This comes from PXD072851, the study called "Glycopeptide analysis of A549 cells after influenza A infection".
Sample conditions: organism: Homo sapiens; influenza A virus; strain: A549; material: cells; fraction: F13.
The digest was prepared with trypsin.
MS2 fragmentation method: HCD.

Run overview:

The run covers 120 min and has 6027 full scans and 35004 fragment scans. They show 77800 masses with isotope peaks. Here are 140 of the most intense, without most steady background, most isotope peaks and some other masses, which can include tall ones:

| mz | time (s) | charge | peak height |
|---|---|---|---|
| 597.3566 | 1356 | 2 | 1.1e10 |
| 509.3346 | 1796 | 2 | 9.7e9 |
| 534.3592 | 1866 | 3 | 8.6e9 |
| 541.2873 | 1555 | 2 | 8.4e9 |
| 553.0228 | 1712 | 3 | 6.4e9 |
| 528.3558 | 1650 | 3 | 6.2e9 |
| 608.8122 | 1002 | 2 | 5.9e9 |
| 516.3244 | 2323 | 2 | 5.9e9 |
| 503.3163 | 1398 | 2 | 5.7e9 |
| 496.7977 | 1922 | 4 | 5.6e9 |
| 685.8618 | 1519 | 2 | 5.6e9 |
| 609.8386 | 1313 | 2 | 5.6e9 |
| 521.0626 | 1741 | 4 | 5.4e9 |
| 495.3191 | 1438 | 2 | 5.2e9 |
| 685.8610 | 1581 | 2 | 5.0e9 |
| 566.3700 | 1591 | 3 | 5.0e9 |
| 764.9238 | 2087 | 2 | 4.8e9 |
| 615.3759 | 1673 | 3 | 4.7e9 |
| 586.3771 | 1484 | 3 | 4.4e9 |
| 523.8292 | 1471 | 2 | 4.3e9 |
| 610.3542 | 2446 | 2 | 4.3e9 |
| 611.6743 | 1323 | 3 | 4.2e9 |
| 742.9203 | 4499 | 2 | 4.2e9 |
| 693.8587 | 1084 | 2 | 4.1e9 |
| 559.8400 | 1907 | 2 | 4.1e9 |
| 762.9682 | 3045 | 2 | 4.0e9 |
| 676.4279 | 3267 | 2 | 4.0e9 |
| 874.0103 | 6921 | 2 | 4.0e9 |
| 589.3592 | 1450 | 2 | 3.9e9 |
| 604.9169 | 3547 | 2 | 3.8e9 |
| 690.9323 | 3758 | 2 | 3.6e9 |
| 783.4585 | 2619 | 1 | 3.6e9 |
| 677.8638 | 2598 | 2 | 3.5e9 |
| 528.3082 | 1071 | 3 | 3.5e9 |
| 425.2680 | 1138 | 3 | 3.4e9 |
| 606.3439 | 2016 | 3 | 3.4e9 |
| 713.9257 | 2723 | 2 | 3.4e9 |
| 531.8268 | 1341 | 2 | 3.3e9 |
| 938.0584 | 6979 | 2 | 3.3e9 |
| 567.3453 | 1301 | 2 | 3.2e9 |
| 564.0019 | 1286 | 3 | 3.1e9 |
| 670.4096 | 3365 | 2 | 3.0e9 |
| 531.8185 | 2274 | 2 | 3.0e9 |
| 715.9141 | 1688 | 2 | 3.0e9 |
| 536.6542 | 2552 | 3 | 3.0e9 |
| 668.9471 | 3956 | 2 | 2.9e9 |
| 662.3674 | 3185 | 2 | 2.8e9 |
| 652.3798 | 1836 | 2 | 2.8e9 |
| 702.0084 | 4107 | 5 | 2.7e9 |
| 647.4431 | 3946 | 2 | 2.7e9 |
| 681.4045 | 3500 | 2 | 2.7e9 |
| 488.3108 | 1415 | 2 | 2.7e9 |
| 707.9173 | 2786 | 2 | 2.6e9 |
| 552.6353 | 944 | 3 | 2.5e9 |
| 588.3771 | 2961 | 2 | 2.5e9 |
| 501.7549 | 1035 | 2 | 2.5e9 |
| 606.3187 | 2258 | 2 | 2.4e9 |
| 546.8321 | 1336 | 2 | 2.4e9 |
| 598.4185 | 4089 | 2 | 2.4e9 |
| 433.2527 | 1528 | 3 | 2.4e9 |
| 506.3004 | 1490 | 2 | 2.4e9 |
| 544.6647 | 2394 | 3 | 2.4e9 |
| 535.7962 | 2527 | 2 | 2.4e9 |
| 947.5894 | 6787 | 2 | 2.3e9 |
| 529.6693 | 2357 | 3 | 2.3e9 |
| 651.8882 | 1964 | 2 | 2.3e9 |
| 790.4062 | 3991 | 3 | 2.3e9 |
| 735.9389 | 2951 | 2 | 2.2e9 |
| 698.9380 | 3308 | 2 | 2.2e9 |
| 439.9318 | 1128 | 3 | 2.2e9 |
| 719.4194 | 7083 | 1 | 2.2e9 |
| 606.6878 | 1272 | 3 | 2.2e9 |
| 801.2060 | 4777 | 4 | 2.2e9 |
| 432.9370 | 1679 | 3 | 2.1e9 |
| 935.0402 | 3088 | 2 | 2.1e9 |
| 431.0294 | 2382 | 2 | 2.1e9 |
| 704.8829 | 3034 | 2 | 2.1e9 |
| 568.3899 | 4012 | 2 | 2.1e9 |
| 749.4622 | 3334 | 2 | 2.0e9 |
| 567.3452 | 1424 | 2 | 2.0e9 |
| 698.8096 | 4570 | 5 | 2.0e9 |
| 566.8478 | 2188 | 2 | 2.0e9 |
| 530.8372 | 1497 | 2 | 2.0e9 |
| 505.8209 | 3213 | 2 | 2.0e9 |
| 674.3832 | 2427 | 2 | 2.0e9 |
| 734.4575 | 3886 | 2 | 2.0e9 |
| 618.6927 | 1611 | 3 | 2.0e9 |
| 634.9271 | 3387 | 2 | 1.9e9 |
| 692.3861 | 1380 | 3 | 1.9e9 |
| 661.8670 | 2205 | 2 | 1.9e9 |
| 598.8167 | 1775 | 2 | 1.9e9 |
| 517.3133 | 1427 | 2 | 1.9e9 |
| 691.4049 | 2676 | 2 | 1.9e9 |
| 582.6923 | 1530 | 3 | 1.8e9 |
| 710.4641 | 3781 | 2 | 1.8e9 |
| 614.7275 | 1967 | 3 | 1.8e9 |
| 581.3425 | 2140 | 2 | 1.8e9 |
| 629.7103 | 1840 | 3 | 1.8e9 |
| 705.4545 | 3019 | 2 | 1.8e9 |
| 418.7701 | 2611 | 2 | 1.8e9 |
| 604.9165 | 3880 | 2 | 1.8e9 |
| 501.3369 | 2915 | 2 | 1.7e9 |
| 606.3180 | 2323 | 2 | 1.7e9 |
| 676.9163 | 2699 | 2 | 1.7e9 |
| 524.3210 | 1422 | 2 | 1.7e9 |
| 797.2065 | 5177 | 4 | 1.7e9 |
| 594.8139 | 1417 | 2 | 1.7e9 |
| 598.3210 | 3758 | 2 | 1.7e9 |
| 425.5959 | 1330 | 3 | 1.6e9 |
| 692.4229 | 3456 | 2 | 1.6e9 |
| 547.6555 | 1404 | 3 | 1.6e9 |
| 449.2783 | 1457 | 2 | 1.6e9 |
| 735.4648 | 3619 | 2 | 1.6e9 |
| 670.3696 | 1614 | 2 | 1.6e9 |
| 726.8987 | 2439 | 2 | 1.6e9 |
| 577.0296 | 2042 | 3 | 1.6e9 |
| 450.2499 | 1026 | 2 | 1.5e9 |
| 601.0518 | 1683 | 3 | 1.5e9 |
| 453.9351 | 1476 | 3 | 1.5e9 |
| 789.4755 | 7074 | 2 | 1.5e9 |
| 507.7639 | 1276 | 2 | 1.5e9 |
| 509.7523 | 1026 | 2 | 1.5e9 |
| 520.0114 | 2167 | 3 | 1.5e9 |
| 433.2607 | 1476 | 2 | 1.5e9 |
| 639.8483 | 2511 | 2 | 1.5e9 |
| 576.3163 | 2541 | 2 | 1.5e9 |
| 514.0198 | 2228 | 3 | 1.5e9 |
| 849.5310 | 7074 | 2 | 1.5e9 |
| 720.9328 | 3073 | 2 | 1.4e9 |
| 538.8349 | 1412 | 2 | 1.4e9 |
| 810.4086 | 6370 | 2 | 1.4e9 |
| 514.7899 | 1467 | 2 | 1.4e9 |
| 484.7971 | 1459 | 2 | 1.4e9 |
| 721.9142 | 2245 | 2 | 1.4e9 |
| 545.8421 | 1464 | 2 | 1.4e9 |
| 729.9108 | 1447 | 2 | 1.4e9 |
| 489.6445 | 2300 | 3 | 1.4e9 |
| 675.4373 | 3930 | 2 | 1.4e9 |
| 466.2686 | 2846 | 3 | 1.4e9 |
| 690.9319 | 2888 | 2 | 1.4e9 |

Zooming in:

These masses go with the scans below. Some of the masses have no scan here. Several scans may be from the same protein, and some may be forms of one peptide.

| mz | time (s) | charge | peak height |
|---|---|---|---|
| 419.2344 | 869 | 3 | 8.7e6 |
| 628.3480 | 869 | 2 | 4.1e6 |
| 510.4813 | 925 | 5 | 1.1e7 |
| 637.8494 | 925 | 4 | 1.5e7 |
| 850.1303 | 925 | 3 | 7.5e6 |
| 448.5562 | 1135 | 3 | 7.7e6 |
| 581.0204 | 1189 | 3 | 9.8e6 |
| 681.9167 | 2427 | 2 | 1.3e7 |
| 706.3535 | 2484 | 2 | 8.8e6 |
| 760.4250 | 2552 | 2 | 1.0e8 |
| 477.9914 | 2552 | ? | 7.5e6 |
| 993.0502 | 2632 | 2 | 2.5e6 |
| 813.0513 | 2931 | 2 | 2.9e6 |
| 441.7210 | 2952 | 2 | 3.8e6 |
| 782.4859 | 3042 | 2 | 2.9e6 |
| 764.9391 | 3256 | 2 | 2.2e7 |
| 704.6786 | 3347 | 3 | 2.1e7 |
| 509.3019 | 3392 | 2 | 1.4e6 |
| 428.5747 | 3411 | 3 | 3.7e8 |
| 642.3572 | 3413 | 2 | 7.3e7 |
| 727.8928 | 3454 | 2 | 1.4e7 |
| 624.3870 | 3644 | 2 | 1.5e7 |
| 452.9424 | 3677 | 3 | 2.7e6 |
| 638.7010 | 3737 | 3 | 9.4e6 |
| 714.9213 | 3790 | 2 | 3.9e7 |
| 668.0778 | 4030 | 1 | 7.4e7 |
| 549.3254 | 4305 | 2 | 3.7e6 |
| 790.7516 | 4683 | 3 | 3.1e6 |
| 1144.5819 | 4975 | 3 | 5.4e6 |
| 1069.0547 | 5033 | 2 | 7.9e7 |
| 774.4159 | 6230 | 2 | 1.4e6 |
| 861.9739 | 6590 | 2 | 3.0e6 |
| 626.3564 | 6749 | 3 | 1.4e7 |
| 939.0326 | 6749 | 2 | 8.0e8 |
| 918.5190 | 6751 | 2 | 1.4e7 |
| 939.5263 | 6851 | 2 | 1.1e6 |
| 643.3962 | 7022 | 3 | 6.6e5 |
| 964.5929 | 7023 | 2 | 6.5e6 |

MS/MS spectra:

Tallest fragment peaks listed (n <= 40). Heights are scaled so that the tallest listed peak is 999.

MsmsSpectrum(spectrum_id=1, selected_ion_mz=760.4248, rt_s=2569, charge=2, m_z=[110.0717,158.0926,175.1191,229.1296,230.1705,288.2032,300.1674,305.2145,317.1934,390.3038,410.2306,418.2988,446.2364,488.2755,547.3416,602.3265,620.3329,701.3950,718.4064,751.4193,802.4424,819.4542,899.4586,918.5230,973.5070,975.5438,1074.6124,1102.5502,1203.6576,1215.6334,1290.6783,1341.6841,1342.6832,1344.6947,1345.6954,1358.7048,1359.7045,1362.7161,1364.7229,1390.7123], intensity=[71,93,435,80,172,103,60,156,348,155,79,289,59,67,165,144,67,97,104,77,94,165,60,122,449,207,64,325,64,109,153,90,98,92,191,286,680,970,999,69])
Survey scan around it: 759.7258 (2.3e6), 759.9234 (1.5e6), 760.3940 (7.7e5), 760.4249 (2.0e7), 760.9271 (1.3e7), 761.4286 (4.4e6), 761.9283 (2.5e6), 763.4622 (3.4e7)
Peptide matches:
#1 (tmtpro)-LEGNTVGVEAAR (confidence 99%)
Marked peaks:
- 175.1191: y(1)+
- 317.1934: y(3)+
- 446.2364: y(4)+
- 602.3265: y(6)+
- 701.3950: y(7)+
- 802.4424: y(8)+
- 973.5070: y(10)+
- 1102.5502: y(11)+
- 418.2988: b(1)+
- 547.3416: b(2)+
- 718.4064: b(4)+
- 819.4542: b(5)+
- 918.5230: b(6)+
- 975.5438: b(7)+
- 1074.6124: b(8)+
- 1203.6576: b(9)+
- 158.0926: y(1)-NH3+
- 229.1296: y(2)-NH3+
- 300.1674: y(3)-NH3+
- 899.4586: y(9)-NH3+
- 390.3038: a(1)+
- 751.4193: precursor-H2O++
- 305.2145: tag ion

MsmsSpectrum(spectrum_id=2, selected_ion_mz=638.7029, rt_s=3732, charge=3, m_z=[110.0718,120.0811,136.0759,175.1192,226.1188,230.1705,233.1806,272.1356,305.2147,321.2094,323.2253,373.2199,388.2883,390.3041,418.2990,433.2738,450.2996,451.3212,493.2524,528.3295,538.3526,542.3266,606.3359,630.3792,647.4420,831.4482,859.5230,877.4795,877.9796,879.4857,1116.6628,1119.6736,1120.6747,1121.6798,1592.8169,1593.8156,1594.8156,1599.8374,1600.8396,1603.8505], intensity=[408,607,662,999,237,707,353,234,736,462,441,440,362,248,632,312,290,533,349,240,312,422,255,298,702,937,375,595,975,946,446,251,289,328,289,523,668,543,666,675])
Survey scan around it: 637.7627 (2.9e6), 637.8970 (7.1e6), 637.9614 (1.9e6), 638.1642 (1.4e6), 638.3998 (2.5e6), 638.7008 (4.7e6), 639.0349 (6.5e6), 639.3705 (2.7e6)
Peptide matches:
#1 (tmtpro)-QW(diox)K(tmtpro)PQLGFNR (confidence 90%)
Marked peaks:
- 175.1192: y(1)+
- 493.2524: y(4)+
- 606.3359: y(5)+
- 831.4482: y(7)+
- 433.2738: b(1)+
- 542.3266: b(3)++
- 272.1356: y(2)-NH3+
- 120.0811: imm(F)
- 305.2147: tag ion

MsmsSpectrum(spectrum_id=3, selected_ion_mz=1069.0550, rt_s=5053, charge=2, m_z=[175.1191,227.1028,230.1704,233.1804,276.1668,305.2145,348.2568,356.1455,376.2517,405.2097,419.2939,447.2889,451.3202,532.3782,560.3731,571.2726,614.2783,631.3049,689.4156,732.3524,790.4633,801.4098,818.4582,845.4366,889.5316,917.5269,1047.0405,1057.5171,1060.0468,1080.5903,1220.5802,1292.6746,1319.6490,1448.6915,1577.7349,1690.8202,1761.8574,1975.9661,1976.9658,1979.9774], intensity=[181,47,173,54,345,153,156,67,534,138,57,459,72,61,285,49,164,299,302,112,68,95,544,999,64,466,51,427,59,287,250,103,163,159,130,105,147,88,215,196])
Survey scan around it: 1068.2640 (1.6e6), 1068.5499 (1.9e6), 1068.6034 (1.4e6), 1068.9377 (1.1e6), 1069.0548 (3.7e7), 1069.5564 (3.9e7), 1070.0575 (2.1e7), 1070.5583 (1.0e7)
Peptide matches:
#1 (tmtpro)-AALEEVYPDLTPEETR (confidence 99%)
Marked peaks:
- 175.1191: y(1)+
- 276.1668: y(2)+
- 405.2097: y(3)+
- 631.3049: y(5)+
- 732.3524: y(6)+
- 845.4366: y(7)+
- 1057.5171: y(9)+
- 1220.5802: y(10)+
- 1319.6490: y(11)+
- 1448.6915: y(12)+
- 1577.7349: y(13)+
- 1690.8202: y(14)+
- 1761.8574: y(15)+
- 376.2517: b(1)+
- 447.2889: b(2)+
- 560.3731: b(3)+
- 689.4156: b(4)+
- 818.4582: b(5)+
- 917.5269: b(6)+
- 1080.5903: b(7)+
- 1292.6746: b(9)+
- 614.2783: y(5)-NH3+
- 348.2568: a(1)+
- 419.2939: a(2)+
- 532.3782: a(3)+
- 790.4633: a(5)+
- 889.5316: a(6)+
- 1060.0468: precursor-H2O++
- 227.1028: internal PE
- 356.1455: internal PEE
- 305.2145: tag ion

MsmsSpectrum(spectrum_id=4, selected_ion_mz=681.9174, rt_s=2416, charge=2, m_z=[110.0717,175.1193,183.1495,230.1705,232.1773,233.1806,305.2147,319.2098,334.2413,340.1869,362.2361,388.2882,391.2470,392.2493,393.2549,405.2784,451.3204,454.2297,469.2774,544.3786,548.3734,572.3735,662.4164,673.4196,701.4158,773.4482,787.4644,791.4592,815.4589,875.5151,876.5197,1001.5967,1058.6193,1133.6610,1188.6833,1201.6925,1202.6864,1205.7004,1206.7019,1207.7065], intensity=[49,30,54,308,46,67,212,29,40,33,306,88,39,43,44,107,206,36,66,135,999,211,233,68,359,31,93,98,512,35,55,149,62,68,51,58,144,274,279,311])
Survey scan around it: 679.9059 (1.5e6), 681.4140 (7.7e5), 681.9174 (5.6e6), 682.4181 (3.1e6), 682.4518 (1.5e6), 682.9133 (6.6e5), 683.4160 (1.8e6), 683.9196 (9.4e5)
Peptide matches:
#1 (tmtpro)-GPLENPK(tmtpro) (confidence 99%)
Marked peaks:
- 451.3204: y(1)+
- 548.3734: y(2)+
- 662.4164: y(3)+
- 791.4592: y(4)+
- 1001.5967: y(6)+
- 362.2361: b(1)+
- 572.3735: b(3)+
- 701.4158: b(4)+
- 815.4589: b(5)+
- 773.4482: y(4)-H2O+
- 334.2413: a(1)+
- 544.3786: a(3)+
- 673.4196: a(4)+
- 787.4644: a(5)+
- 340.1869: internal PLE
- 454.2297: internal PLEN
- 305.2147: tag ion

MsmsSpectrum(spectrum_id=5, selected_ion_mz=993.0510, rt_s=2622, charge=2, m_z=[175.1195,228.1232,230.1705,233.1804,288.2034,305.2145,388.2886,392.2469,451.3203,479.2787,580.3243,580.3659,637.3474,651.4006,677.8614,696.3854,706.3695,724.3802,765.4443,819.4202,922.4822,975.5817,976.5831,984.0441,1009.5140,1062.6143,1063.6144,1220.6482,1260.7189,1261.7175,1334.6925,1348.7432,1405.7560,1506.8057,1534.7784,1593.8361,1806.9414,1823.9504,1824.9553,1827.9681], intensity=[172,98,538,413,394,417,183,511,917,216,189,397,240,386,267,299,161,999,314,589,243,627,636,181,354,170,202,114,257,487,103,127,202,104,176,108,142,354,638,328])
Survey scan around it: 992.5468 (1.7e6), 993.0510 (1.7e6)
Peptide matches:
#1 (tmtpro)-SSTGSPTSPLNAEK(tmtpro) as its M+1 isotope (confidence 99%)
Marked peaks:
- 451.3203: y(1)+
- 580.3659: y(2)+
- 651.4006: y(3)+
- 765.4443: y(4)+
- 975.5817: y(6)+
- 1062.6143: y(7)+
- 1260.7189: y(9)+
- 392.2469: b(1)+
- 479.2787: b(2)+
- 580.3243: b(3)+
- 637.3474: b(4)+
- 724.3802: b(5)+
- 922.4822: b(7)+
- 1009.5140: b(8)+
- 706.3695: b(5)-H2O+
- 696.3854: a(5)+
- 305.2145: tag ion
- 976.5831: y(6)+ isotope
- 1063.6144: y(7)+ isotope
- 1261.7175: y(9)+ isotope

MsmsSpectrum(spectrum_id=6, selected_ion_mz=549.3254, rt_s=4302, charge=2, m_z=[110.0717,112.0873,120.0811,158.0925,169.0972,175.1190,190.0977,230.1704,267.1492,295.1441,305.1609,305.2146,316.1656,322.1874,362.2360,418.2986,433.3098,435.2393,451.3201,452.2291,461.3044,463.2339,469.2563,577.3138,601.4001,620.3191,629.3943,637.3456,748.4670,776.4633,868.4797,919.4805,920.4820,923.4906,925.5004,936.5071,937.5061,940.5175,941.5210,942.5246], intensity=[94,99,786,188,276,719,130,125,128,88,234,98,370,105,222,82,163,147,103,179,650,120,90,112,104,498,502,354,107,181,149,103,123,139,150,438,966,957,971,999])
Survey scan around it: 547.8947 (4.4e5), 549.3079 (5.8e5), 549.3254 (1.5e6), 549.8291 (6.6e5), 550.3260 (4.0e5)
Peptide matches:
#1 (tmtpro)-GVPAFFR (confidence 99%)
Marked peaks:
- 175.1190: y(1)+
- 322.1874: y(2)+
- 469.2563: y(3)+
- 637.3456: y(5)+
- 362.2360: b(1)+
- 461.3044: b(2)+
- 629.3943: b(4)+
- 776.4633: b(5)+
- 158.0925: y(1)-NH3+
- 305.1609: y(2)-NH3+
- 452.2291: y(3)-NH3+
- 620.3191: y(5)-NH3+
- 433.3098: a(2)+
- 601.4001: a(4)+
- 748.4670: a(5)+
- 169.0972: internal PA
- 267.1492: internal FF-CO
- 295.1441: internal FF
- 316.1656: internal PAF
- 463.2339: internal PAFF
- 112.0873: imm(R-NH3)
- 120.0811: imm(F)
- 305.2146: tag ion

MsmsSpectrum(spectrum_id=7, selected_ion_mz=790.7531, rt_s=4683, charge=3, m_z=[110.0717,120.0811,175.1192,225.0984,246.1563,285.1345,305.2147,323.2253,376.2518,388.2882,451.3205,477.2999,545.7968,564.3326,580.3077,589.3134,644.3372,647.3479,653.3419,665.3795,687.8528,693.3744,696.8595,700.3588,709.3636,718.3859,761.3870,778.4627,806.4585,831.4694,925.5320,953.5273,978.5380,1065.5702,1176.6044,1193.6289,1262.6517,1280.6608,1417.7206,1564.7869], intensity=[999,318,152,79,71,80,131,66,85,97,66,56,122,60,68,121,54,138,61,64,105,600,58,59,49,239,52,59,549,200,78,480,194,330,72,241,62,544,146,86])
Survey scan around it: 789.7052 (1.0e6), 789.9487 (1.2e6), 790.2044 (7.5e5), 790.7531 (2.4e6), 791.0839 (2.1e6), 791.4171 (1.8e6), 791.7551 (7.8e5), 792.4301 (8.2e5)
Peptide matches:
#1 (tmtpro)-ATSEIFHSQSFLATGSNLR (confidence 99%)
Marked peaks:
- 175.1192: y(1)+
- 647.3479: y(6)+
- 718.3859: y(7)+
- 831.4694: y(8)+
- 978.5380: y(9)+
- 1065.5702: y(10)+
- 1193.6289: y(11)+
- 1280.6608: y(12)+
- 1417.7206: y(13)+
- 709.3636: y(13)++
- 1564.7869: y(14)+
- 376.2518: b(1)+
- 477.2999: b(2)+
- 564.3326: b(3)+
- 693.3744: b(4)+
- 806.4585: b(5)+
- 953.5273: b(6)+
- 545.7968: b(7)++
- 589.3134: b(8)++
- 653.3419: b(9)++
- 696.8595: b(10)++
- 1176.6044: y(11)-NH3+
- 1262.6517: y(12)-H2O+
- 700.3588: y(13)-H2O++
- 580.3077: b(8)-H2O++
- 644.3372: b(9)-H2O++
- 687.8528: b(10)-H2O++
- 761.3870: b(11)-H2O++
- 665.3795: a(4)+
- 778.4627: a(5)+
- 925.5320: a(6)+
- 225.0984: internal HS
- 285.1345: internal FH
- 110.0717: imm(H)
- 120.0811: imm(F)
- 305.2147: tag ion

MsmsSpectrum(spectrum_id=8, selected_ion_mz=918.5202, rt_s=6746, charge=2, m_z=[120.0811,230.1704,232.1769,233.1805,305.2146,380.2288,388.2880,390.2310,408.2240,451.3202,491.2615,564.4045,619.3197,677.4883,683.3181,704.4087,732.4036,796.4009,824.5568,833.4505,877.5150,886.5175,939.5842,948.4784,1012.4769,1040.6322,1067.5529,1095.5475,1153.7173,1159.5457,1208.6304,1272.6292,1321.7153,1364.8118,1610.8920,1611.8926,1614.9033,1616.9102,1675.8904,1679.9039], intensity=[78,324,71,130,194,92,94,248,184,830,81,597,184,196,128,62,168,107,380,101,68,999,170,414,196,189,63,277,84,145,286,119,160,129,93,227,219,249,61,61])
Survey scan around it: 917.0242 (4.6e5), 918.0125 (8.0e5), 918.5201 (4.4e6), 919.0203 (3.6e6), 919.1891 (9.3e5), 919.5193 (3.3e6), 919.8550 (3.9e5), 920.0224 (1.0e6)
Peptide matches:
#1 (tmtpro)-CM(ox)QLTDFILK(tmtpro) (confidence 99%)
Marked peaks:
- 451.3202: y(1)+
- 564.4045: y(2)+
- 677.4883: y(3)+
- 824.5568: y(4)+
- 939.5842: y(5)+
- 1040.6322: y(6)+
- 1153.7173: y(7)+
- 408.2240: b(1)+
- 683.3181: b(3)+
- 796.4009: b(4)+
- 1012.4769: b(6)+
- 1159.5457: b(7)+
- 1272.6292: b(8)+
- 1364.8118: y(9)-CH4SO+
- 491.2615: b(2)-CH4SO+
- 619.3197: b(3)-CH4SO+
- 732.4036: b(4)-CH4SO+
- 833.4505: b(5)-CH4SO+
- 948.4784: b(6)-CH4SO+
- 1095.5475: b(7)-CH4SO+
- 1208.6304: b(8)-CH4SO+
- 1321.7153: b(9)-CH4SO+
- 380.2288: a(1)+
- 886.5175: precursor-CH4SO++
- 120.0811: imm(F)
- 305.2146: tag ion

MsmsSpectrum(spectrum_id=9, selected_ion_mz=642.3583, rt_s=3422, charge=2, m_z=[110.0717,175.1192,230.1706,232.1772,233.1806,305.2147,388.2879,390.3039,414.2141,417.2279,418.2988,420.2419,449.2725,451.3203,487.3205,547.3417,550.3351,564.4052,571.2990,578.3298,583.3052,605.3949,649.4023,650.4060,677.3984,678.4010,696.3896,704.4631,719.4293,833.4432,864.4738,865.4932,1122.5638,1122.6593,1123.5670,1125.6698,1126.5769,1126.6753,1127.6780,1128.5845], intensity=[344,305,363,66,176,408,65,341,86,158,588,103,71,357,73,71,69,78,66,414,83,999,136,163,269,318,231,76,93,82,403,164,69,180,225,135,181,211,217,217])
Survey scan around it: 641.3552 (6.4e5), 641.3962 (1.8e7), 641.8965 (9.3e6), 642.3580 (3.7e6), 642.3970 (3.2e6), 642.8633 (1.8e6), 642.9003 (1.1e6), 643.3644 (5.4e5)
Peptide matches:
#1 (tmtpro)-DYLHYIR (confidence 98%)
Marked peaks:
- 175.1192: y(1)+
- 864.4738: y(6)+
- 420.2419: b(1)+
- 583.3052: b(2)+
- 696.3896: b(3)+
- 833.4432: b(4)+
- 417.2279: b(4)++
- 571.2990: y(4)-NH3+
- 414.2141: internal YLH
- 110.0717: imm(H)
- 305.2147: tag ion

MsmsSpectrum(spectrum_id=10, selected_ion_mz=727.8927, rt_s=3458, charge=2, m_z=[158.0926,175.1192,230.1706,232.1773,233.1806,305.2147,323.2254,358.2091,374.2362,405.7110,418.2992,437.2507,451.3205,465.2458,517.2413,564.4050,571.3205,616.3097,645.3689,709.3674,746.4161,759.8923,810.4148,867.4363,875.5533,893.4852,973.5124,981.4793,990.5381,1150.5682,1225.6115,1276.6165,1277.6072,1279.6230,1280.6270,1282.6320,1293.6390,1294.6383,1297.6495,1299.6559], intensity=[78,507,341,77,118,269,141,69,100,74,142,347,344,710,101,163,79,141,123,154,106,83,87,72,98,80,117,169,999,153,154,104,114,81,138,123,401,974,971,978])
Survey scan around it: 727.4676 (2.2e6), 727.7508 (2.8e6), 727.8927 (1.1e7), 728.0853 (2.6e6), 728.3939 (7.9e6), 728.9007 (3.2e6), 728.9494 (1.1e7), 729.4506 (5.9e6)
Peptide matches:
#1 (tmtpro)-C(cam)PFTGNVSIR (confidence 99%)
Marked peaks:
- 175.1192: y(1)+
- 645.3689: y(6)+
- 746.4161: y(7)+
- 893.4852: y(8)+
- 990.5381: y(9)+
- 465.2458: b(1)+
- 709.3674: b(3)+
- 810.4148: b(4)+
- 867.4363: b(5)+
- 981.4793: b(6)+
- 158.0926: y(1)-NH3+
- 358.2091: y(3)-NH3+
- 571.3205: y(5)-NH3+
- 973.5124: y(9)-NH3+
- 437.2507: a(1)+
- 517.2413: internal PFTGN
- 616.3097: internal PFTGNV
- 305.2147: tag ion

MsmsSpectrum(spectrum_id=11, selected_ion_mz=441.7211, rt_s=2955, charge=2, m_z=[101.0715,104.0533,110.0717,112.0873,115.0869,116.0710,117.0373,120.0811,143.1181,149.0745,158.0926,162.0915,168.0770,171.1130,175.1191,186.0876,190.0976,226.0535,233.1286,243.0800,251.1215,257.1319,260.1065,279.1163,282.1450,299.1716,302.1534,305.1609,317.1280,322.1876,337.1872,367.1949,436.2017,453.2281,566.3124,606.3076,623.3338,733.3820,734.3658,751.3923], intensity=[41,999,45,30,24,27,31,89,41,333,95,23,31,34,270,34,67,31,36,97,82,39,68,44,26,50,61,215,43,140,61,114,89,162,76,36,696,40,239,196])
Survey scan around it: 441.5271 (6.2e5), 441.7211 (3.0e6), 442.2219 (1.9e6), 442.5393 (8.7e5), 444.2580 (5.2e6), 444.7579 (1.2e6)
Peptide matches: no confident match

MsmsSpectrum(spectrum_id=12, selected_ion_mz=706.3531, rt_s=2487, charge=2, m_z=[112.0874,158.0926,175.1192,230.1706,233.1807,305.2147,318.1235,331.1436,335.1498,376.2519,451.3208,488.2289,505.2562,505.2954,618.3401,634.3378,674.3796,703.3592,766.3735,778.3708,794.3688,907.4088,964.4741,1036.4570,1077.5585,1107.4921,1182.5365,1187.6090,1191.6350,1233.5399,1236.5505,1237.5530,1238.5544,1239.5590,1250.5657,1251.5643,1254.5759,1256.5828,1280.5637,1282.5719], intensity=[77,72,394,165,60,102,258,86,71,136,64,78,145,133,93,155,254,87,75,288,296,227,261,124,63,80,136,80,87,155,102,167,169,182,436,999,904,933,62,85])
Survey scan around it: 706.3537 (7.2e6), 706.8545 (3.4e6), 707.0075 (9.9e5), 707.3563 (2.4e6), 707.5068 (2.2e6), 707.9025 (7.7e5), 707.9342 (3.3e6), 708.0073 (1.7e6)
Peptide matches:
#1 (tmtpro)-AEEC(cam)IGLC(cam)R (confidence 99%)
Marked peaks:
- 175.1192: y(1)+
- 335.1498: y(2)+
- 505.2562: y(4)+
- 618.3401: y(5)+
- 778.3708: y(6)+
- 907.4088: y(7)+
- 1036.4570: y(8)+
- 376.2519: b(1)+
- 505.2954: b(2)+
- 634.3378: b(3)+
- 794.3688: b(4)+
- 964.4741: b(6)+
- 1077.5585: b(7)+
- 158.0926: y(1)-NH3+
- 318.1235: y(2)-NH3+
- 488.2289: y(4)-NH3+
- 766.3735: a(4)+
- 331.1436: internal C(cam)IG
- 112.0874: imm(R-NH3)
- 305.2147: tag ion

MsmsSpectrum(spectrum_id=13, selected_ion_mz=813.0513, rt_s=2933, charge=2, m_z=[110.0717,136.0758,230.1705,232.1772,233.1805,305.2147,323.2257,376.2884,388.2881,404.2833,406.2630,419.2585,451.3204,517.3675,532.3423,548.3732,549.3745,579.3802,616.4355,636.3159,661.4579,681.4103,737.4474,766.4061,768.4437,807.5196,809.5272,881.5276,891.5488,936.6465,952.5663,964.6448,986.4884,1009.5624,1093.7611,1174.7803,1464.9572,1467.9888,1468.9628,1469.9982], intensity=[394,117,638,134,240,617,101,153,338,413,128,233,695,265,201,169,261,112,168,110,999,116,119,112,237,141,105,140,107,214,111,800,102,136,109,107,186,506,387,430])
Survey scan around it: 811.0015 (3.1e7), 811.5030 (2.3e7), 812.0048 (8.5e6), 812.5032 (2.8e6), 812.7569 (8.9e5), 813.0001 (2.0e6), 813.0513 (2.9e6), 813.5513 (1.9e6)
Peptide matches:
#1 (tmtpro)-VAGK(tmtpro)PLK(tmtpro) (confidence 60%)
Marked peaks:
- 451.3204: y(1)+
- 661.4579: y(3)+
- 1093.7611: y(4)+
- 404.2833: b(1)+
- 532.3423: b(3)+
- 964.6448: b(4)+
- 1174.7803: b(6)+
- 579.3802: b(6)-NH3++
- 376.2884: a(1)+
- 936.6465: a(4)+
- 305.2147: tag ion

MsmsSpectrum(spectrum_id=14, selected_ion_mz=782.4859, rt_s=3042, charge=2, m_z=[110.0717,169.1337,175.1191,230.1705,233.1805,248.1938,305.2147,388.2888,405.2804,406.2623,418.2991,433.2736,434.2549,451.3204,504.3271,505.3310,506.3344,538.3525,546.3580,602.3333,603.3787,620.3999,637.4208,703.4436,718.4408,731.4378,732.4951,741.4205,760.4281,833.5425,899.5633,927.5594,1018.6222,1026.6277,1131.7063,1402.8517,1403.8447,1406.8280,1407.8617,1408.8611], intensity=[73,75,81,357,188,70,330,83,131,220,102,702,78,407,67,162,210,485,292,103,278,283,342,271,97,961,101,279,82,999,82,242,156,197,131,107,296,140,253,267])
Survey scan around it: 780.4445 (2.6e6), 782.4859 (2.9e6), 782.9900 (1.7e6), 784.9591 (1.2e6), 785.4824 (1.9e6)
Peptide matches:
#1 (tmtpro)-QLGQPVVSK(tmtpro) (confidence 90%)
Marked peaks:
- 451.3204: y(1)+
- 538.3525: y(2)+
- 637.4208: y(3)+
- 833.5425: y(5)+
- 1018.6222: y(7)+
- 1131.7063: y(8)+
- 433.2736: b(1)+
- 546.3580: b(2)+
- 603.3787: b(3)+
- 731.4378: b(4)+
- 927.5594: b(6)+
- 1026.6277: b(7)+
- 620.3999: y(3)-NH3+
- 405.2804: a(1)+
- 703.4436: a(4)+
- 899.5633: a(6)+
- 305.2147: tag ion

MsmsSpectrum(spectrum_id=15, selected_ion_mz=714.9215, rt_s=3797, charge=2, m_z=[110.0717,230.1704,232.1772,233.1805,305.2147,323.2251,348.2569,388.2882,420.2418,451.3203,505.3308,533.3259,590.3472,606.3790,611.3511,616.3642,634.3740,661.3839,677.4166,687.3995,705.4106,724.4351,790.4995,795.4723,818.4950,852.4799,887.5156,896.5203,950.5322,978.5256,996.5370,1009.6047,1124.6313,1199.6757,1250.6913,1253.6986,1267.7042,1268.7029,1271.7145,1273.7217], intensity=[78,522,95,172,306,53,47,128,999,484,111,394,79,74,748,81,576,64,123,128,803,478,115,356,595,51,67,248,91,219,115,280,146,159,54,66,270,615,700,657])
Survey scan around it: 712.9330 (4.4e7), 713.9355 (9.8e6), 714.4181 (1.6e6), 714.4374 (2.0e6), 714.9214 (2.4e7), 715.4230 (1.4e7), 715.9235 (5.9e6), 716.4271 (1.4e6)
Peptide matches:
#1 (tmtpro)-DLTALC(cam)K(tmtpro) (confidence 99%)
Marked peaks:
- 451.3203: y(1)+
- 611.3511: y(2)+
- 724.4351: y(3)+
- 795.4723: y(4)+
- 896.5203: y(5)+
- 1009.6047: y(6)+
- 420.2418: b(1)+
- 533.3259: b(2)+
- 634.3740: b(3)+
- 705.4106: b(4)+
- 818.4950: b(5)+
- 978.5256: b(6)+
- 616.3642: b(3)-H2O+
- 687.3995: b(4)-H2O+
- 505.3308: a(2)+
- 606.3790: a(3)+
- 677.4166: a(4)+
- 790.4995: a(5)+
- 950.5322: a(6)+
- 305.2147: tag ion

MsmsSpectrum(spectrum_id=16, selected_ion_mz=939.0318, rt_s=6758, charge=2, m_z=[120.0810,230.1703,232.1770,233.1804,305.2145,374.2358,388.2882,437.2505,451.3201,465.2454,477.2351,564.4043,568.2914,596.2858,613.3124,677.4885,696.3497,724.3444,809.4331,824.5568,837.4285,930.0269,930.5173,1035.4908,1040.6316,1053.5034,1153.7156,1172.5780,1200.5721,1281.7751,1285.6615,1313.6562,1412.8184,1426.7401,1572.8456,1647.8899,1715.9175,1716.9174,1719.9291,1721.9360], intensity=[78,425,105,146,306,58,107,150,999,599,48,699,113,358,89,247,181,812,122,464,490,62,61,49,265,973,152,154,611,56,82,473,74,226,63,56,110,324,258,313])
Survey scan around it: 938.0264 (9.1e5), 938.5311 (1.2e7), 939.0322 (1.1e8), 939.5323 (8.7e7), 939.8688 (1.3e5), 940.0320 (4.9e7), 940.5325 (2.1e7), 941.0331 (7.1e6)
Against scan 8, this peptide measures about 41.02 Da heavier. Recurring here: scan 8's y(1)+, y(2)+, y(3)+, y(4)+, y(6)+ and y(7)+. Shifted by that mass: scan 8's b(3)+ to 724.3444, b(4)+ to 837.4285, b(6)+ to 1053.5034, b(7)+ to 1200.5721, b(8)+ to 1313.6562.
Peptide matches:
#1 (tmtpro)-C(cam)MQLTDFILK(tmtpro) (confidence 99%)
Marked peaks:
- 451.3201: y(1)+
- 564.4043: y(2)+
- 677.4885: y(3)+
- 824.5568: y(4)+
- 1040.6316: y(6)+
- 1153.7156: y(7)+
- 1281.7751: y(8)+
- 1412.8184: y(9)+
- 465.2454: b(1)+
- 596.2858: b(2)+
- 724.3444: b(3)+
- 837.4285: b(4)+
- 1053.5034: b(6)+
- 1200.5721: b(7)+
- 1313.6562: b(8)+
- 1426.7401: b(9)+
- 1035.4908: b(6)-H2O+
- 437.2505: a(1)+
- 568.2914: a(2)+
- 696.3497: a(3)+
- 809.4331: a(4)+
- 1172.5780: a(7)+
- 1285.6615: a(8)+
- 930.0269: precursor-H2O++
- 930.5173: precursor-NH3++
- 477.2351: internal LTDF
- 120.0810: imm(F)
- 305.2145: tag ion

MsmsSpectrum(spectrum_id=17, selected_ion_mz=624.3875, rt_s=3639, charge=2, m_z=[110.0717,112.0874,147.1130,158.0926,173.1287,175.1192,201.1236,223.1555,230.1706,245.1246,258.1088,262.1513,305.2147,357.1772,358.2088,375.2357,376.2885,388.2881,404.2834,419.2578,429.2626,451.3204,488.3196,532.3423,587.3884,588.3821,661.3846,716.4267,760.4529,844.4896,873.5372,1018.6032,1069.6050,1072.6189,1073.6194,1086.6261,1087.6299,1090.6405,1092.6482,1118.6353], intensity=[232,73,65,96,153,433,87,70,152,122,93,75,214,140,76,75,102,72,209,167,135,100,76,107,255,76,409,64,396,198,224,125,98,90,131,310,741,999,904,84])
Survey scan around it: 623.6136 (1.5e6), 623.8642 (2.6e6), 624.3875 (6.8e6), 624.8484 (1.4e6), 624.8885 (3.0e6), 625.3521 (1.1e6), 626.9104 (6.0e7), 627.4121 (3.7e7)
Peptide matches:
#1 (tmtpro)-VQEVILSR (confidence 99%)
Marked peaks:
- 175.1192: y(1)+
- 262.1513: y(2)+
- 375.2357: y(3)+
- 488.3196: y(4)+
- 587.3884: y(5)+
- 716.4267: y(6)+
- 844.4896: y(7)+
- 404.2834: b(1)+
- 532.3423: b(2)+
- 661.3846: b(3)+
- 760.4529: b(4)+
- 873.5372: b(5)+
- 158.0926: y(1)-NH3+
- 245.1246: y(2)-NH3+
- 358.2088: y(3)-NH3+
- 376.2885: a(1)+
- 357.1772: internal QEV
- 112.0874: imm(R-NH3)
- 305.2147: tag ion

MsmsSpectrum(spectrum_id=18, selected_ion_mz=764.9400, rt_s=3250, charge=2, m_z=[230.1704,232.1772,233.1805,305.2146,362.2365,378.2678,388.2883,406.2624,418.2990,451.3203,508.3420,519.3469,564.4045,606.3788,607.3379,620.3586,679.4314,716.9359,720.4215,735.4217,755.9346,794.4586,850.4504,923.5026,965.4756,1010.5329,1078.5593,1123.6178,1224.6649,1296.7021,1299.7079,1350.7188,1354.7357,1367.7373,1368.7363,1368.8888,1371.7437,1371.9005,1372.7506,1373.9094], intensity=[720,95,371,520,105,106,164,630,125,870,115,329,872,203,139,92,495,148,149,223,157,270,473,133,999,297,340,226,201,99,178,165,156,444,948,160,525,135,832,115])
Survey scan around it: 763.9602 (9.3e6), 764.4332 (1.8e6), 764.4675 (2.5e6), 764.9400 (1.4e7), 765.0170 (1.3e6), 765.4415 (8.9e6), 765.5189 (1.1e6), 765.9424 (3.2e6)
Peptide matches:
#1 (tmtpro)-TLSEDDLK(tmtpro) (confidence 99%)
Marked peaks:
- 451.3203: y(1)+
- 564.4045: y(2)+
- 679.4314: y(3)+
- 794.4586: y(4)+
- 923.5026: y(5)+
- 1010.5329: y(6)+
- 1123.6178: y(7)+
- 406.2624: b(1)+
- 519.3469: b(2)+
- 606.3788: b(3)+
- 735.4217: b(4)+
- 850.4504: b(5)+
- 965.4756: b(6)+
- 1078.5593: b(7)+
- 378.2678: a(1)+
- 755.9346: precursor-H2O++
- 305.2146: tag ion

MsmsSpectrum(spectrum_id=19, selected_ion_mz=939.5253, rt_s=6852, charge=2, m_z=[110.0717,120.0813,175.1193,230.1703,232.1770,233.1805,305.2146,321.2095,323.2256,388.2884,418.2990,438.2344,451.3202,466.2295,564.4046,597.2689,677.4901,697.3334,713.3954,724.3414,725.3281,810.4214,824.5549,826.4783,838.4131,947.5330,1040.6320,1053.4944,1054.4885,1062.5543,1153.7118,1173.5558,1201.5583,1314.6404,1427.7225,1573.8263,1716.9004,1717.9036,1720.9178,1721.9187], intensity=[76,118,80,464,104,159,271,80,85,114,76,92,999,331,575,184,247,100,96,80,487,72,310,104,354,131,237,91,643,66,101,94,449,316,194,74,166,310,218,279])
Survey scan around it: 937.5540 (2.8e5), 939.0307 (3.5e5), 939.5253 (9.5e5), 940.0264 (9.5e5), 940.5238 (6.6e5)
Peptide matches:
#1 (tmtpro)-C(cam)MQ(deam)LTDFILK(tmtpro) (confidence 40%)
Marked peaks:
- 451.3202: y(1)+
- 564.4046: y(2)+
- 677.4901: y(3)+
- 824.5549: y(4)+
- 1040.6320: y(6)+
- 1153.7118: y(7)+
- 725.3281: b(3)+
- 838.4131: b(4)+
- 1054.4885: b(6)+
- 1201.5583: b(7)+
- 1314.6404: b(8)+
- 1427.7225: b(9)+
- 697.3334: a(3)+
- 810.4214: a(4)+
- 1173.5558: a(7)+
- 120.0813: imm(F)
- 305.2146: tag ion

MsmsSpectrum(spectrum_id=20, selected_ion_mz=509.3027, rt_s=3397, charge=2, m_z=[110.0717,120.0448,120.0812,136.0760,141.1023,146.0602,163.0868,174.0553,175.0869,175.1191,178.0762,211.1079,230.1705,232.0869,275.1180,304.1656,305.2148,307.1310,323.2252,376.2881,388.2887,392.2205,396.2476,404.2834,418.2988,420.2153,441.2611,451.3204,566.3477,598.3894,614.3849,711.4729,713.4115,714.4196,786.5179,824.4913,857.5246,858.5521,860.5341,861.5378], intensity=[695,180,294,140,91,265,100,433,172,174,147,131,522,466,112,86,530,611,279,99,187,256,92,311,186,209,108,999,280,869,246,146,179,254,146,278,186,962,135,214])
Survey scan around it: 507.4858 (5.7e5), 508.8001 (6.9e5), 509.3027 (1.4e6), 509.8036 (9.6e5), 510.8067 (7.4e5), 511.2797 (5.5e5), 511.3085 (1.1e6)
Peptide matches: unidentified

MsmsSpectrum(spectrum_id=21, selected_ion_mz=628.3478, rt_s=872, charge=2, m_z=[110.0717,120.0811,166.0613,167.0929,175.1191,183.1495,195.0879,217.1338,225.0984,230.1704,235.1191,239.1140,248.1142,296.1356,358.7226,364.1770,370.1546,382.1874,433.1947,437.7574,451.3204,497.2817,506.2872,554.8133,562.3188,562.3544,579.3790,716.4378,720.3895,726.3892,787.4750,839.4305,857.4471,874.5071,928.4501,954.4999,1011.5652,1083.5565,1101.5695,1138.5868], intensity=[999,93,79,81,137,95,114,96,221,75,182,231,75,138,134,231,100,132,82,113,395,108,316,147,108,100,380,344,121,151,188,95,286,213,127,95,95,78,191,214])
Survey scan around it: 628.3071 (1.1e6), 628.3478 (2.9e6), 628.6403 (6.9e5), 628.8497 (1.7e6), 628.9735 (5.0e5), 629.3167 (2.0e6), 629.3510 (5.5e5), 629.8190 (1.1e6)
Peptide matches:
#1 FPHSAHQK(tmtpro) (confidence 99%)
Marked peaks:
- 451.3204: y(1)+
- 579.3790: y(2)+
- 716.4378: y(3)+
- 787.4750: y(4)+
- 874.5071: y(5)+
- 437.7574: y(5)++
- 1011.5652: y(6)+
- 506.2872: y(6)++
- 554.8133: y(7)++
- 382.1874: b(3)+
- 562.3544: y(2)-NH3+
- 497.2817: y(6)-H2O++
- 364.1770: b(3)-H2O+
- 217.1338: a(2)+
- 225.0984: internal HS
- 235.1191: internal PH
- 296.1356: internal HSA
- 433.1947: internal HSAH
- 110.0717: imm(H)
- 120.0811: imm(F)

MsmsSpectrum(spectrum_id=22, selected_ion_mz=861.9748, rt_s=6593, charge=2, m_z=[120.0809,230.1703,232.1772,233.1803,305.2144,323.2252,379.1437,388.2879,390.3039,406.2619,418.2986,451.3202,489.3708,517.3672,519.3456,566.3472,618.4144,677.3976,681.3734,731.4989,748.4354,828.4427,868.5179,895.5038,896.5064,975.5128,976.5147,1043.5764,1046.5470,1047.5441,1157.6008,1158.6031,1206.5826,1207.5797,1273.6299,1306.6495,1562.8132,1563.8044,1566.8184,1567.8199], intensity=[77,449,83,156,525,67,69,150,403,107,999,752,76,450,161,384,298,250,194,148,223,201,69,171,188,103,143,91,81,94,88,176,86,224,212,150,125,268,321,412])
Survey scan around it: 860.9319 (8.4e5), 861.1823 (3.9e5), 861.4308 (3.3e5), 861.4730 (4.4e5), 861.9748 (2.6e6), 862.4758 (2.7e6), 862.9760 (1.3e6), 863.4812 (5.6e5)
Peptide matches:
#1 (tmtpro)-LVC(cam)AFFDDK(tmtpro) (confidence 99%)
Marked peaks:
- 451.3202: y(1)+
- 566.3472: y(2)+
- 681.3734: y(3)+
- 828.4427: y(4)+
- 975.5128: y(5)+
- 1046.5470: y(6)+
- 1206.5826: y(7)+
- 418.2986: b(1)+
- 517.3672: b(2)+
- 677.3976: b(3)+
- 748.4354: b(4)+
- 895.5038: b(5)+
- 1157.6008: b(7)+
- 390.3039: a(1)+
- 489.3708: a(2)+
- 379.1437: internal C(cam)AF
- 120.0809: imm(F)
- 305.2144: tag ion
- 896.5064: b(5)+ isotope
- 1047.5441: y(6)+ isotope

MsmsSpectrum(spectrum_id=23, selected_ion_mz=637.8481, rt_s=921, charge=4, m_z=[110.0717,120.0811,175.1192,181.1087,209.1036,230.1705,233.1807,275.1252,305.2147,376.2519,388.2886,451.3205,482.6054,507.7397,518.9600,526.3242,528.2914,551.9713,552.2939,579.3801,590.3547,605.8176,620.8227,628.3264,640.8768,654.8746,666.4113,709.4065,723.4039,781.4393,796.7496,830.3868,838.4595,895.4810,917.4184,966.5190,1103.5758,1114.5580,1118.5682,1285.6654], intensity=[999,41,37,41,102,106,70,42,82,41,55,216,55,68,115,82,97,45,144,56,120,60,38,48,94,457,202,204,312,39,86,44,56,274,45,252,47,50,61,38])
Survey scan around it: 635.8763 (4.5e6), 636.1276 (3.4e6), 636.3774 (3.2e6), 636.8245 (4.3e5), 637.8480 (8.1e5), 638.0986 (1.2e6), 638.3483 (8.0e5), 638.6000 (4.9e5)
Peptide matches:
#1 (tmtpro)-AK(tmtpro)NEQEHHAGGDSQK(tmtpro) (confidence 99%)
Marked peaks:
- 451.3205: y(1)+
- 579.3801: y(2)+
- 666.4113: y(3)+
- 781.4393: y(4)+
- 838.4595: y(5)+
- 895.4810: y(6)+
- 966.5190: y(7)+
- 1103.5758: y(8)+
- 552.2939: y(8)++
- 620.8227: y(9)++
- 376.2519: b(1)+
- 526.3242: b(4)++
- 590.3547: b(5)++
- 654.8746: b(6)++
- 723.4039: b(7)++
- 482.6054: b(7)+++
- 528.2914: b(8)+++
- 551.9713: b(9)+++
- 628.3264: b(12)+++
- 181.1087: internal HA-CO
- 209.1036: internal HA
- 275.1252: internal HH
- 110.0717: imm(H)
- 305.2147: tag ion

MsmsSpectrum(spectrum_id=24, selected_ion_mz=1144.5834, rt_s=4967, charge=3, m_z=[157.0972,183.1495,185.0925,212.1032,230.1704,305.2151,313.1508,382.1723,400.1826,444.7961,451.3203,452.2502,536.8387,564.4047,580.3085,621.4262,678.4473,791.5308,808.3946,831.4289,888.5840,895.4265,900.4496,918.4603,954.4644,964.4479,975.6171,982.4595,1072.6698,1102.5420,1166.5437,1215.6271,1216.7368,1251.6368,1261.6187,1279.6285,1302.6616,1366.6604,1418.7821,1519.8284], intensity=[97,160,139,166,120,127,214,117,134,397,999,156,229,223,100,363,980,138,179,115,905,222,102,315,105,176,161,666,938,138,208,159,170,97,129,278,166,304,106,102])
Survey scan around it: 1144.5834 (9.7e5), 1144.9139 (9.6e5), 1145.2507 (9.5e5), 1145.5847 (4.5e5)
Peptide matches:
#1 (tmtpro)-M(ox)QNNSSPSISPNTSFTSDGSPSPLGGIK(tmtpro) (confidence 99%)
Marked peaks:
- 451.3203: y(1)+
- 564.4047: y(2)+
- 621.4262: y(3)+
- 678.4473: y(4)+
- 791.5308: y(5)+
- 888.5840: y(6)+
- 444.7961: y(6)++
- 975.6171: y(7)+
- 1072.6698: y(8)+
- 536.8387: y(8)++
- 1418.7821: y(12)+
- 1519.8284: y(13)+
- 452.2502: b(1)+
- 580.3085: b(2)+
- 808.3946: b(4)+
- 895.4265: b(5)+
- 982.4595: b(6)+
- 1166.5437: b(8)+
- 1279.6285: b(9)+
- 1366.6604: b(10)+
- 831.4289: b(5)-CH4SO+
- 918.4603: b(6)-CH4SO+
- 964.4479: b(6)-H2O+
- 1102.5420: b(8)-CH4SO+
- 1215.6271: b(9)-CH4SO+
- 1261.6187: b(9)-H2O+
- 1302.6616: b(10)-CH4SO+
- 954.4644: a(6)+
- 1251.6368: a(9)+
- 157.0972: internal SP-CO
- 185.0925: internal SP
- 212.1032: internal PN
- 313.1508: internal PNT
- 400.1826: internal SPNT
- 305.2151: tag ion

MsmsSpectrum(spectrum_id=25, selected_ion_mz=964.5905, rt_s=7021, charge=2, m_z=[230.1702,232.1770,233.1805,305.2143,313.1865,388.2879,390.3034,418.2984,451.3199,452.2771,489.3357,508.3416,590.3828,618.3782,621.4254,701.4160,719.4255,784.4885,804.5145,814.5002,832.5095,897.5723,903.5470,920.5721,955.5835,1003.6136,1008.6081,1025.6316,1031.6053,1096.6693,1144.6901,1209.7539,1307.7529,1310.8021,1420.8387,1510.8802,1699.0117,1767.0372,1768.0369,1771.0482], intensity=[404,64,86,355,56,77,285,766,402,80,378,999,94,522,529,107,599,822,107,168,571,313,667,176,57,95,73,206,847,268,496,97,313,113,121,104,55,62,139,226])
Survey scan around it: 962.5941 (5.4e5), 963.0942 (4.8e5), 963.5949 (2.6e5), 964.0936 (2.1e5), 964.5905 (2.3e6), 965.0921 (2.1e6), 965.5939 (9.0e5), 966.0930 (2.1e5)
Peptide matches:
#1 (tmtpro)-LAETLAQIYLGK(tmtpro) (confidence 99%)
Marked peaks:
- 451.3199: y(1)+
- 508.3416: y(2)+
- 621.4254: y(3)+
- 784.4885: y(4)+
- 897.5723: y(5)+
- 1025.6316: y(6)+
- 1096.6693: y(7)+
- 1209.7539: y(8)+
- 1310.8021: y(9)+
- 1510.8802: y(11)+
- 418.2984: b(1)+
- 489.3357: b(2)+
- 618.3782: b(3)+
- 719.4255: b(4)+
- 832.5095: b(5)+
- 903.5470: b(6)+
- 1031.6053: b(7)+
- 1144.6901: b(8)+
- 1307.7529: b(9)+
- 1420.8387: b(10)+
- 1008.6081: y(6)-NH3+
- 701.4160: b(4)-H2O+
- 814.5002: b(5)-H2O+
- 390.3034: a(1)+
- 590.3828: a(3)+
- 804.5145: a(5)+
- 1003.6136: a(7)+
- 955.5835: precursor-H2O++
- 313.1865: internal LAQ
- 305.2143: tag ion

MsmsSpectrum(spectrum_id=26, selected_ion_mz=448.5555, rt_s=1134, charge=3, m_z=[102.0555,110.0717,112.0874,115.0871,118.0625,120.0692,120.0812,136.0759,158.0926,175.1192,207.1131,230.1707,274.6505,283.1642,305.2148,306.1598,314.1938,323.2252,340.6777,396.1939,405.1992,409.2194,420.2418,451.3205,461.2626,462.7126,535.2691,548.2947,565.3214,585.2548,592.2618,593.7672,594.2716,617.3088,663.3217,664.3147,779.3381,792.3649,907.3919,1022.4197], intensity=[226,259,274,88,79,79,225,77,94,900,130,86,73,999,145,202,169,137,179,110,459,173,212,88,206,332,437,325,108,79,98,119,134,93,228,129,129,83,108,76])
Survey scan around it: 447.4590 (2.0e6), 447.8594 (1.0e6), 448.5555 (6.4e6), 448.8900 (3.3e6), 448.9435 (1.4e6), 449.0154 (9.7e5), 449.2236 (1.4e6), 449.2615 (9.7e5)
Peptide matches:
#1 (tmtpro)-DDEDSFRR (confidence 99%)
Marked peaks:
- 175.1192: y(1)+
- 565.3214: y(4)+
- 283.1642: y(4)++
- 340.6777: y(5)++
- 405.1992: y(6)++
- 462.7126: y(7)++
- 420.2418: b(1)+
- 535.2691: b(2)+
- 664.3147: b(3)+
- 779.3381: b(4)+
- 158.0926: y(1)-NH3+
- 314.1938: y(2)-NH3+
- 461.2626: y(3)-NH3+
- 548.2947: y(4)-NH3+
- 274.6505: y(4)-NH3++
- 663.3217: y(5)-NH3+
- 792.3649: y(6)-NH3+
- 396.1939: y(6)-H2O++
- 907.3919: y(7)-NH3+
- 102.0555: imm(E)
- 112.0874: imm(R-NH3)
- 120.0812: imm(F)
- 305.2148: tag ion

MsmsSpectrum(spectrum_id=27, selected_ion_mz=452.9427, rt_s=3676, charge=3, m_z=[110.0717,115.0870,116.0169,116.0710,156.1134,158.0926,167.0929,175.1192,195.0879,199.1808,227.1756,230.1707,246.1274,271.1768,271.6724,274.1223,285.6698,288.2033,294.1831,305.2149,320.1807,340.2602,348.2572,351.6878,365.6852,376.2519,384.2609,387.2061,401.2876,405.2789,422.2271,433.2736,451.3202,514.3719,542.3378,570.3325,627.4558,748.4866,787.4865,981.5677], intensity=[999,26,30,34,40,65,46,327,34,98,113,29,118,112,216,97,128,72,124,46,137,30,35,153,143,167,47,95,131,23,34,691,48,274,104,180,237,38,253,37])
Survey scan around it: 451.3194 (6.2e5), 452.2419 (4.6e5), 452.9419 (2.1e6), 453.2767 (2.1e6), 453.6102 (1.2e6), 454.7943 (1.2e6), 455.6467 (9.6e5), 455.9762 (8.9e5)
Peptide matches:
#1 (tmtpro)-AGHC(cam)LLLLR (confidence 99%)
Marked peaks:
- 175.1192: y(1)+
- 288.2033: y(2)+
- 401.2876: y(3)+
- 514.3719: y(4)+
- 627.4558: y(5)+
- 787.4865: y(6)+
- 981.5677: y(8)+
- 376.2519: b(1)+
- 433.2736: b(2)+
- 570.3325: b(3)+
- 285.6698: b(3)++
- 365.6852: b(4)++
- 422.2271: b(5)++
- 158.0926: y(1)-NH3+
- 271.1768: y(2)-NH3+
- 384.2609: y(3)-NH3+
- 348.2572: a(1)+
- 405.2789: a(2)+
- 542.3378: a(3)+
- 167.0929: internal GH-CO
- 195.0879: internal GH
- 199.1808: internal LL-CO
- 227.1756: internal LL
- 246.1274: internal C(cam)L-CO
- 274.1223: internal C(cam)L
- 340.2602: internal LLL
- 387.2061: internal C(cam)LL
- 110.0717: imm(H)
- 305.2149: tag ion

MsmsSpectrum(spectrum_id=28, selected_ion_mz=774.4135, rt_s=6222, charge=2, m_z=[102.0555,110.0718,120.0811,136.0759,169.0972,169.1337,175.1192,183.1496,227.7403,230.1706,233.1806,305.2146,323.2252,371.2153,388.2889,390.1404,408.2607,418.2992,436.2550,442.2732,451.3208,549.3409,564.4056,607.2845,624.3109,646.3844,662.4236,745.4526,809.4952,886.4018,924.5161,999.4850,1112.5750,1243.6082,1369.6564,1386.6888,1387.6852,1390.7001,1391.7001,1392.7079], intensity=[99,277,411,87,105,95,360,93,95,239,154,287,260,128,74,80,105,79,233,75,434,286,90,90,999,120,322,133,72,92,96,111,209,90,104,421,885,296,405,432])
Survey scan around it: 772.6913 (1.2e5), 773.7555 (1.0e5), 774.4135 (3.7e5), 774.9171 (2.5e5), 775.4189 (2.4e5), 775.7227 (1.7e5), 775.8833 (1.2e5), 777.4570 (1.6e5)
Peptide matches: no confident match

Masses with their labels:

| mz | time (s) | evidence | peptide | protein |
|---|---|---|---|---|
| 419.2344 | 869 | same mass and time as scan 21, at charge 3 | FPHSAHQK(tmtpro) | RPL14 |
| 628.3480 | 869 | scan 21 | FPHSAHQK(tmtpro) | RPL14 |
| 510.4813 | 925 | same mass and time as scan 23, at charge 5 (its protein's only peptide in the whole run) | (tmtpro)-AK(tmtpro)NEQEHHAGGDSQK(tmtpro) | GALNT7 (rests on one peptide) |
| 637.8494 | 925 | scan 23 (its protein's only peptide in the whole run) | (tmtpro)-AK(tmtpro)NEQEHHAGGDSQK(tmtpro) | GALNT7 (rests on one peptide) |
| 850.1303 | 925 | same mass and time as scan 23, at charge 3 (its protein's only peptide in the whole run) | (tmtpro)-AK(tmtpro)NEQEHHAGGDSQK(tmtpro) | GALNT7 (rests on one peptide) |
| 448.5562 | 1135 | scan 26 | (tmtpro)-DDEDSFRR | XRN2 |
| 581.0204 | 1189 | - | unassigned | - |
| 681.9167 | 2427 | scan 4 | (tmtpro)-GPLENPK(tmtpro) | TFB2M |
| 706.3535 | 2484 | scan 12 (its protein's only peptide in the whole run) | (tmtpro)-AEEC(cam)IGLC(cam)R | MED24 (rests on one peptide) |
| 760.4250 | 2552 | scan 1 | (tmtpro)-LEGNTVGVEAAR | RANGAP1 |
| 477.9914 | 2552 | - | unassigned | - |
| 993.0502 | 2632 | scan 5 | (tmtpro)-SSTGSPTSPLNAEK(tmtpro) as its M+1 isotope | MYLK |
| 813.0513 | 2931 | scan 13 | (tmtpro)-VAGK(tmtpro)PLK(tmtpro) (uncertain) | - |
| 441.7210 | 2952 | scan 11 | unassigned | - |
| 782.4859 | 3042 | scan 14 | (tmtpro)-QLGQPVVSK(tmtpro) | MYLK |
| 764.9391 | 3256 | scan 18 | (tmtpro)-TLSEDDLK(tmtpro) | MYLK |
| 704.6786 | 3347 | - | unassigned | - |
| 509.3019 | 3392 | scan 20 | unassigned | - |
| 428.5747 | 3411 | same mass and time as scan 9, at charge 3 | (tmtpro)-DYLHYIR | RPS11 |
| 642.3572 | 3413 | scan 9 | (tmtpro)-DYLHYIR | RPS11 |
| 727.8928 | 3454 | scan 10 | (tmtpro)-C(cam)PFTGNVSIR | RPS11 |
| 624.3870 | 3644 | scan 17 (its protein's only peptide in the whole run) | (tmtpro)-VQEVILSR | TSEN2 (rests on one peptide) |
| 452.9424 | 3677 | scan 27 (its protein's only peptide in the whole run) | (tmtpro)-AGHC(cam)LLLLR | CXorf38 (rests on one peptide) |
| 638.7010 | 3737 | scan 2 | (tmtpro)-QW(diox)K(tmtpro)PQLGFNR | XRN2 |
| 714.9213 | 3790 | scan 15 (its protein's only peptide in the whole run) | (tmtpro)-DLTALC(cam)K(tmtpro) | KDM1A (rests on one peptide) |
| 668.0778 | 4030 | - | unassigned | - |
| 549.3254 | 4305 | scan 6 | (tmtpro)-GVPAFFR | XRN2 |
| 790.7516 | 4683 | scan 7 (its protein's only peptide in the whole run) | (tmtpro)-ATSEIFHSQSFLATGSNLR | SEPTIN10 (rests on one peptide) |
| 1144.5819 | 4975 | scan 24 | (tmtpro)-M(ox)QNNSSPSISPNTSFTSDGSPSPLGGIK(tmtpro) | XRN2 |
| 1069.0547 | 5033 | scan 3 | (tmtpro)-AALEEVYPDLTPEETR | XRN2 |
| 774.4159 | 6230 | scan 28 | unassigned | - |
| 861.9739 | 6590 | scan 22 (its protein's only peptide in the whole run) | (tmtpro)-LVC(cam)AFFDDK(tmtpro) | BEND7 (rests on one peptide) |
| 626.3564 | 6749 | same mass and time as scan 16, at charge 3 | (tmtpro)-C(cam)MQLTDFILK(tmtpro) | RPL14 |
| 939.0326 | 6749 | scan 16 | (tmtpro)-C(cam)MQLTDFILK(tmtpro) | RPL14 |
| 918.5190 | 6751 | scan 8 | (tmtpro)-CM(ox)QLTDFILK(tmtpro) | RPL14 |
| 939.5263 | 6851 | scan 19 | (tmtpro)-C(cam)MQ(deam)LTDFILK(tmtpro) (only a guess) | RPL14, if the peptide is right |
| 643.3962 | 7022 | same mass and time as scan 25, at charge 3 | (tmtpro)-LAETLAQIYLGK(tmtpro) | TFB2M |
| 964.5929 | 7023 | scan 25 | (tmtpro)-LAETLAQIYLGK(tmtpro) | TFB2M |

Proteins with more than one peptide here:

- Scans 2, 3, 6, 24 and 26: 5 peptides of 5'-3' exoribonuclease 2 (XRN2, Q9H0D6). These scans cover residues 2-8, 409-416, 466-493, 660-675 and 794-803 of its 950 residues.
- Scans 4 and 25: 2 peptides of Dimethyladenosine transferase 2, mitochondrial (TFB2M, Q9H5Q4). These scans cover residues 80-91 and 278-284 of its 396 residues.
- Scans 5, 14 and 18: 3 peptides of Myosin light chain kinase, smooth muscle (MYLK, Q15746). These scans cover residues 130-138, 909-916 and 1772-1785 of its 1914 residues.
- Scans 8, 16 and 21: 2 peptides of Large ribosomal subunit protein eL14 (RPL14, P50914). These scans cover residues 54-71 of its 215 residues. Scan 19 may belong here too.
- Scans 9 and 10: 2 peptides of Small ribosomal subunit protein uS17 (RPS11, P62280). These scans cover residues 60-69 and 91-97 of its 158 residues.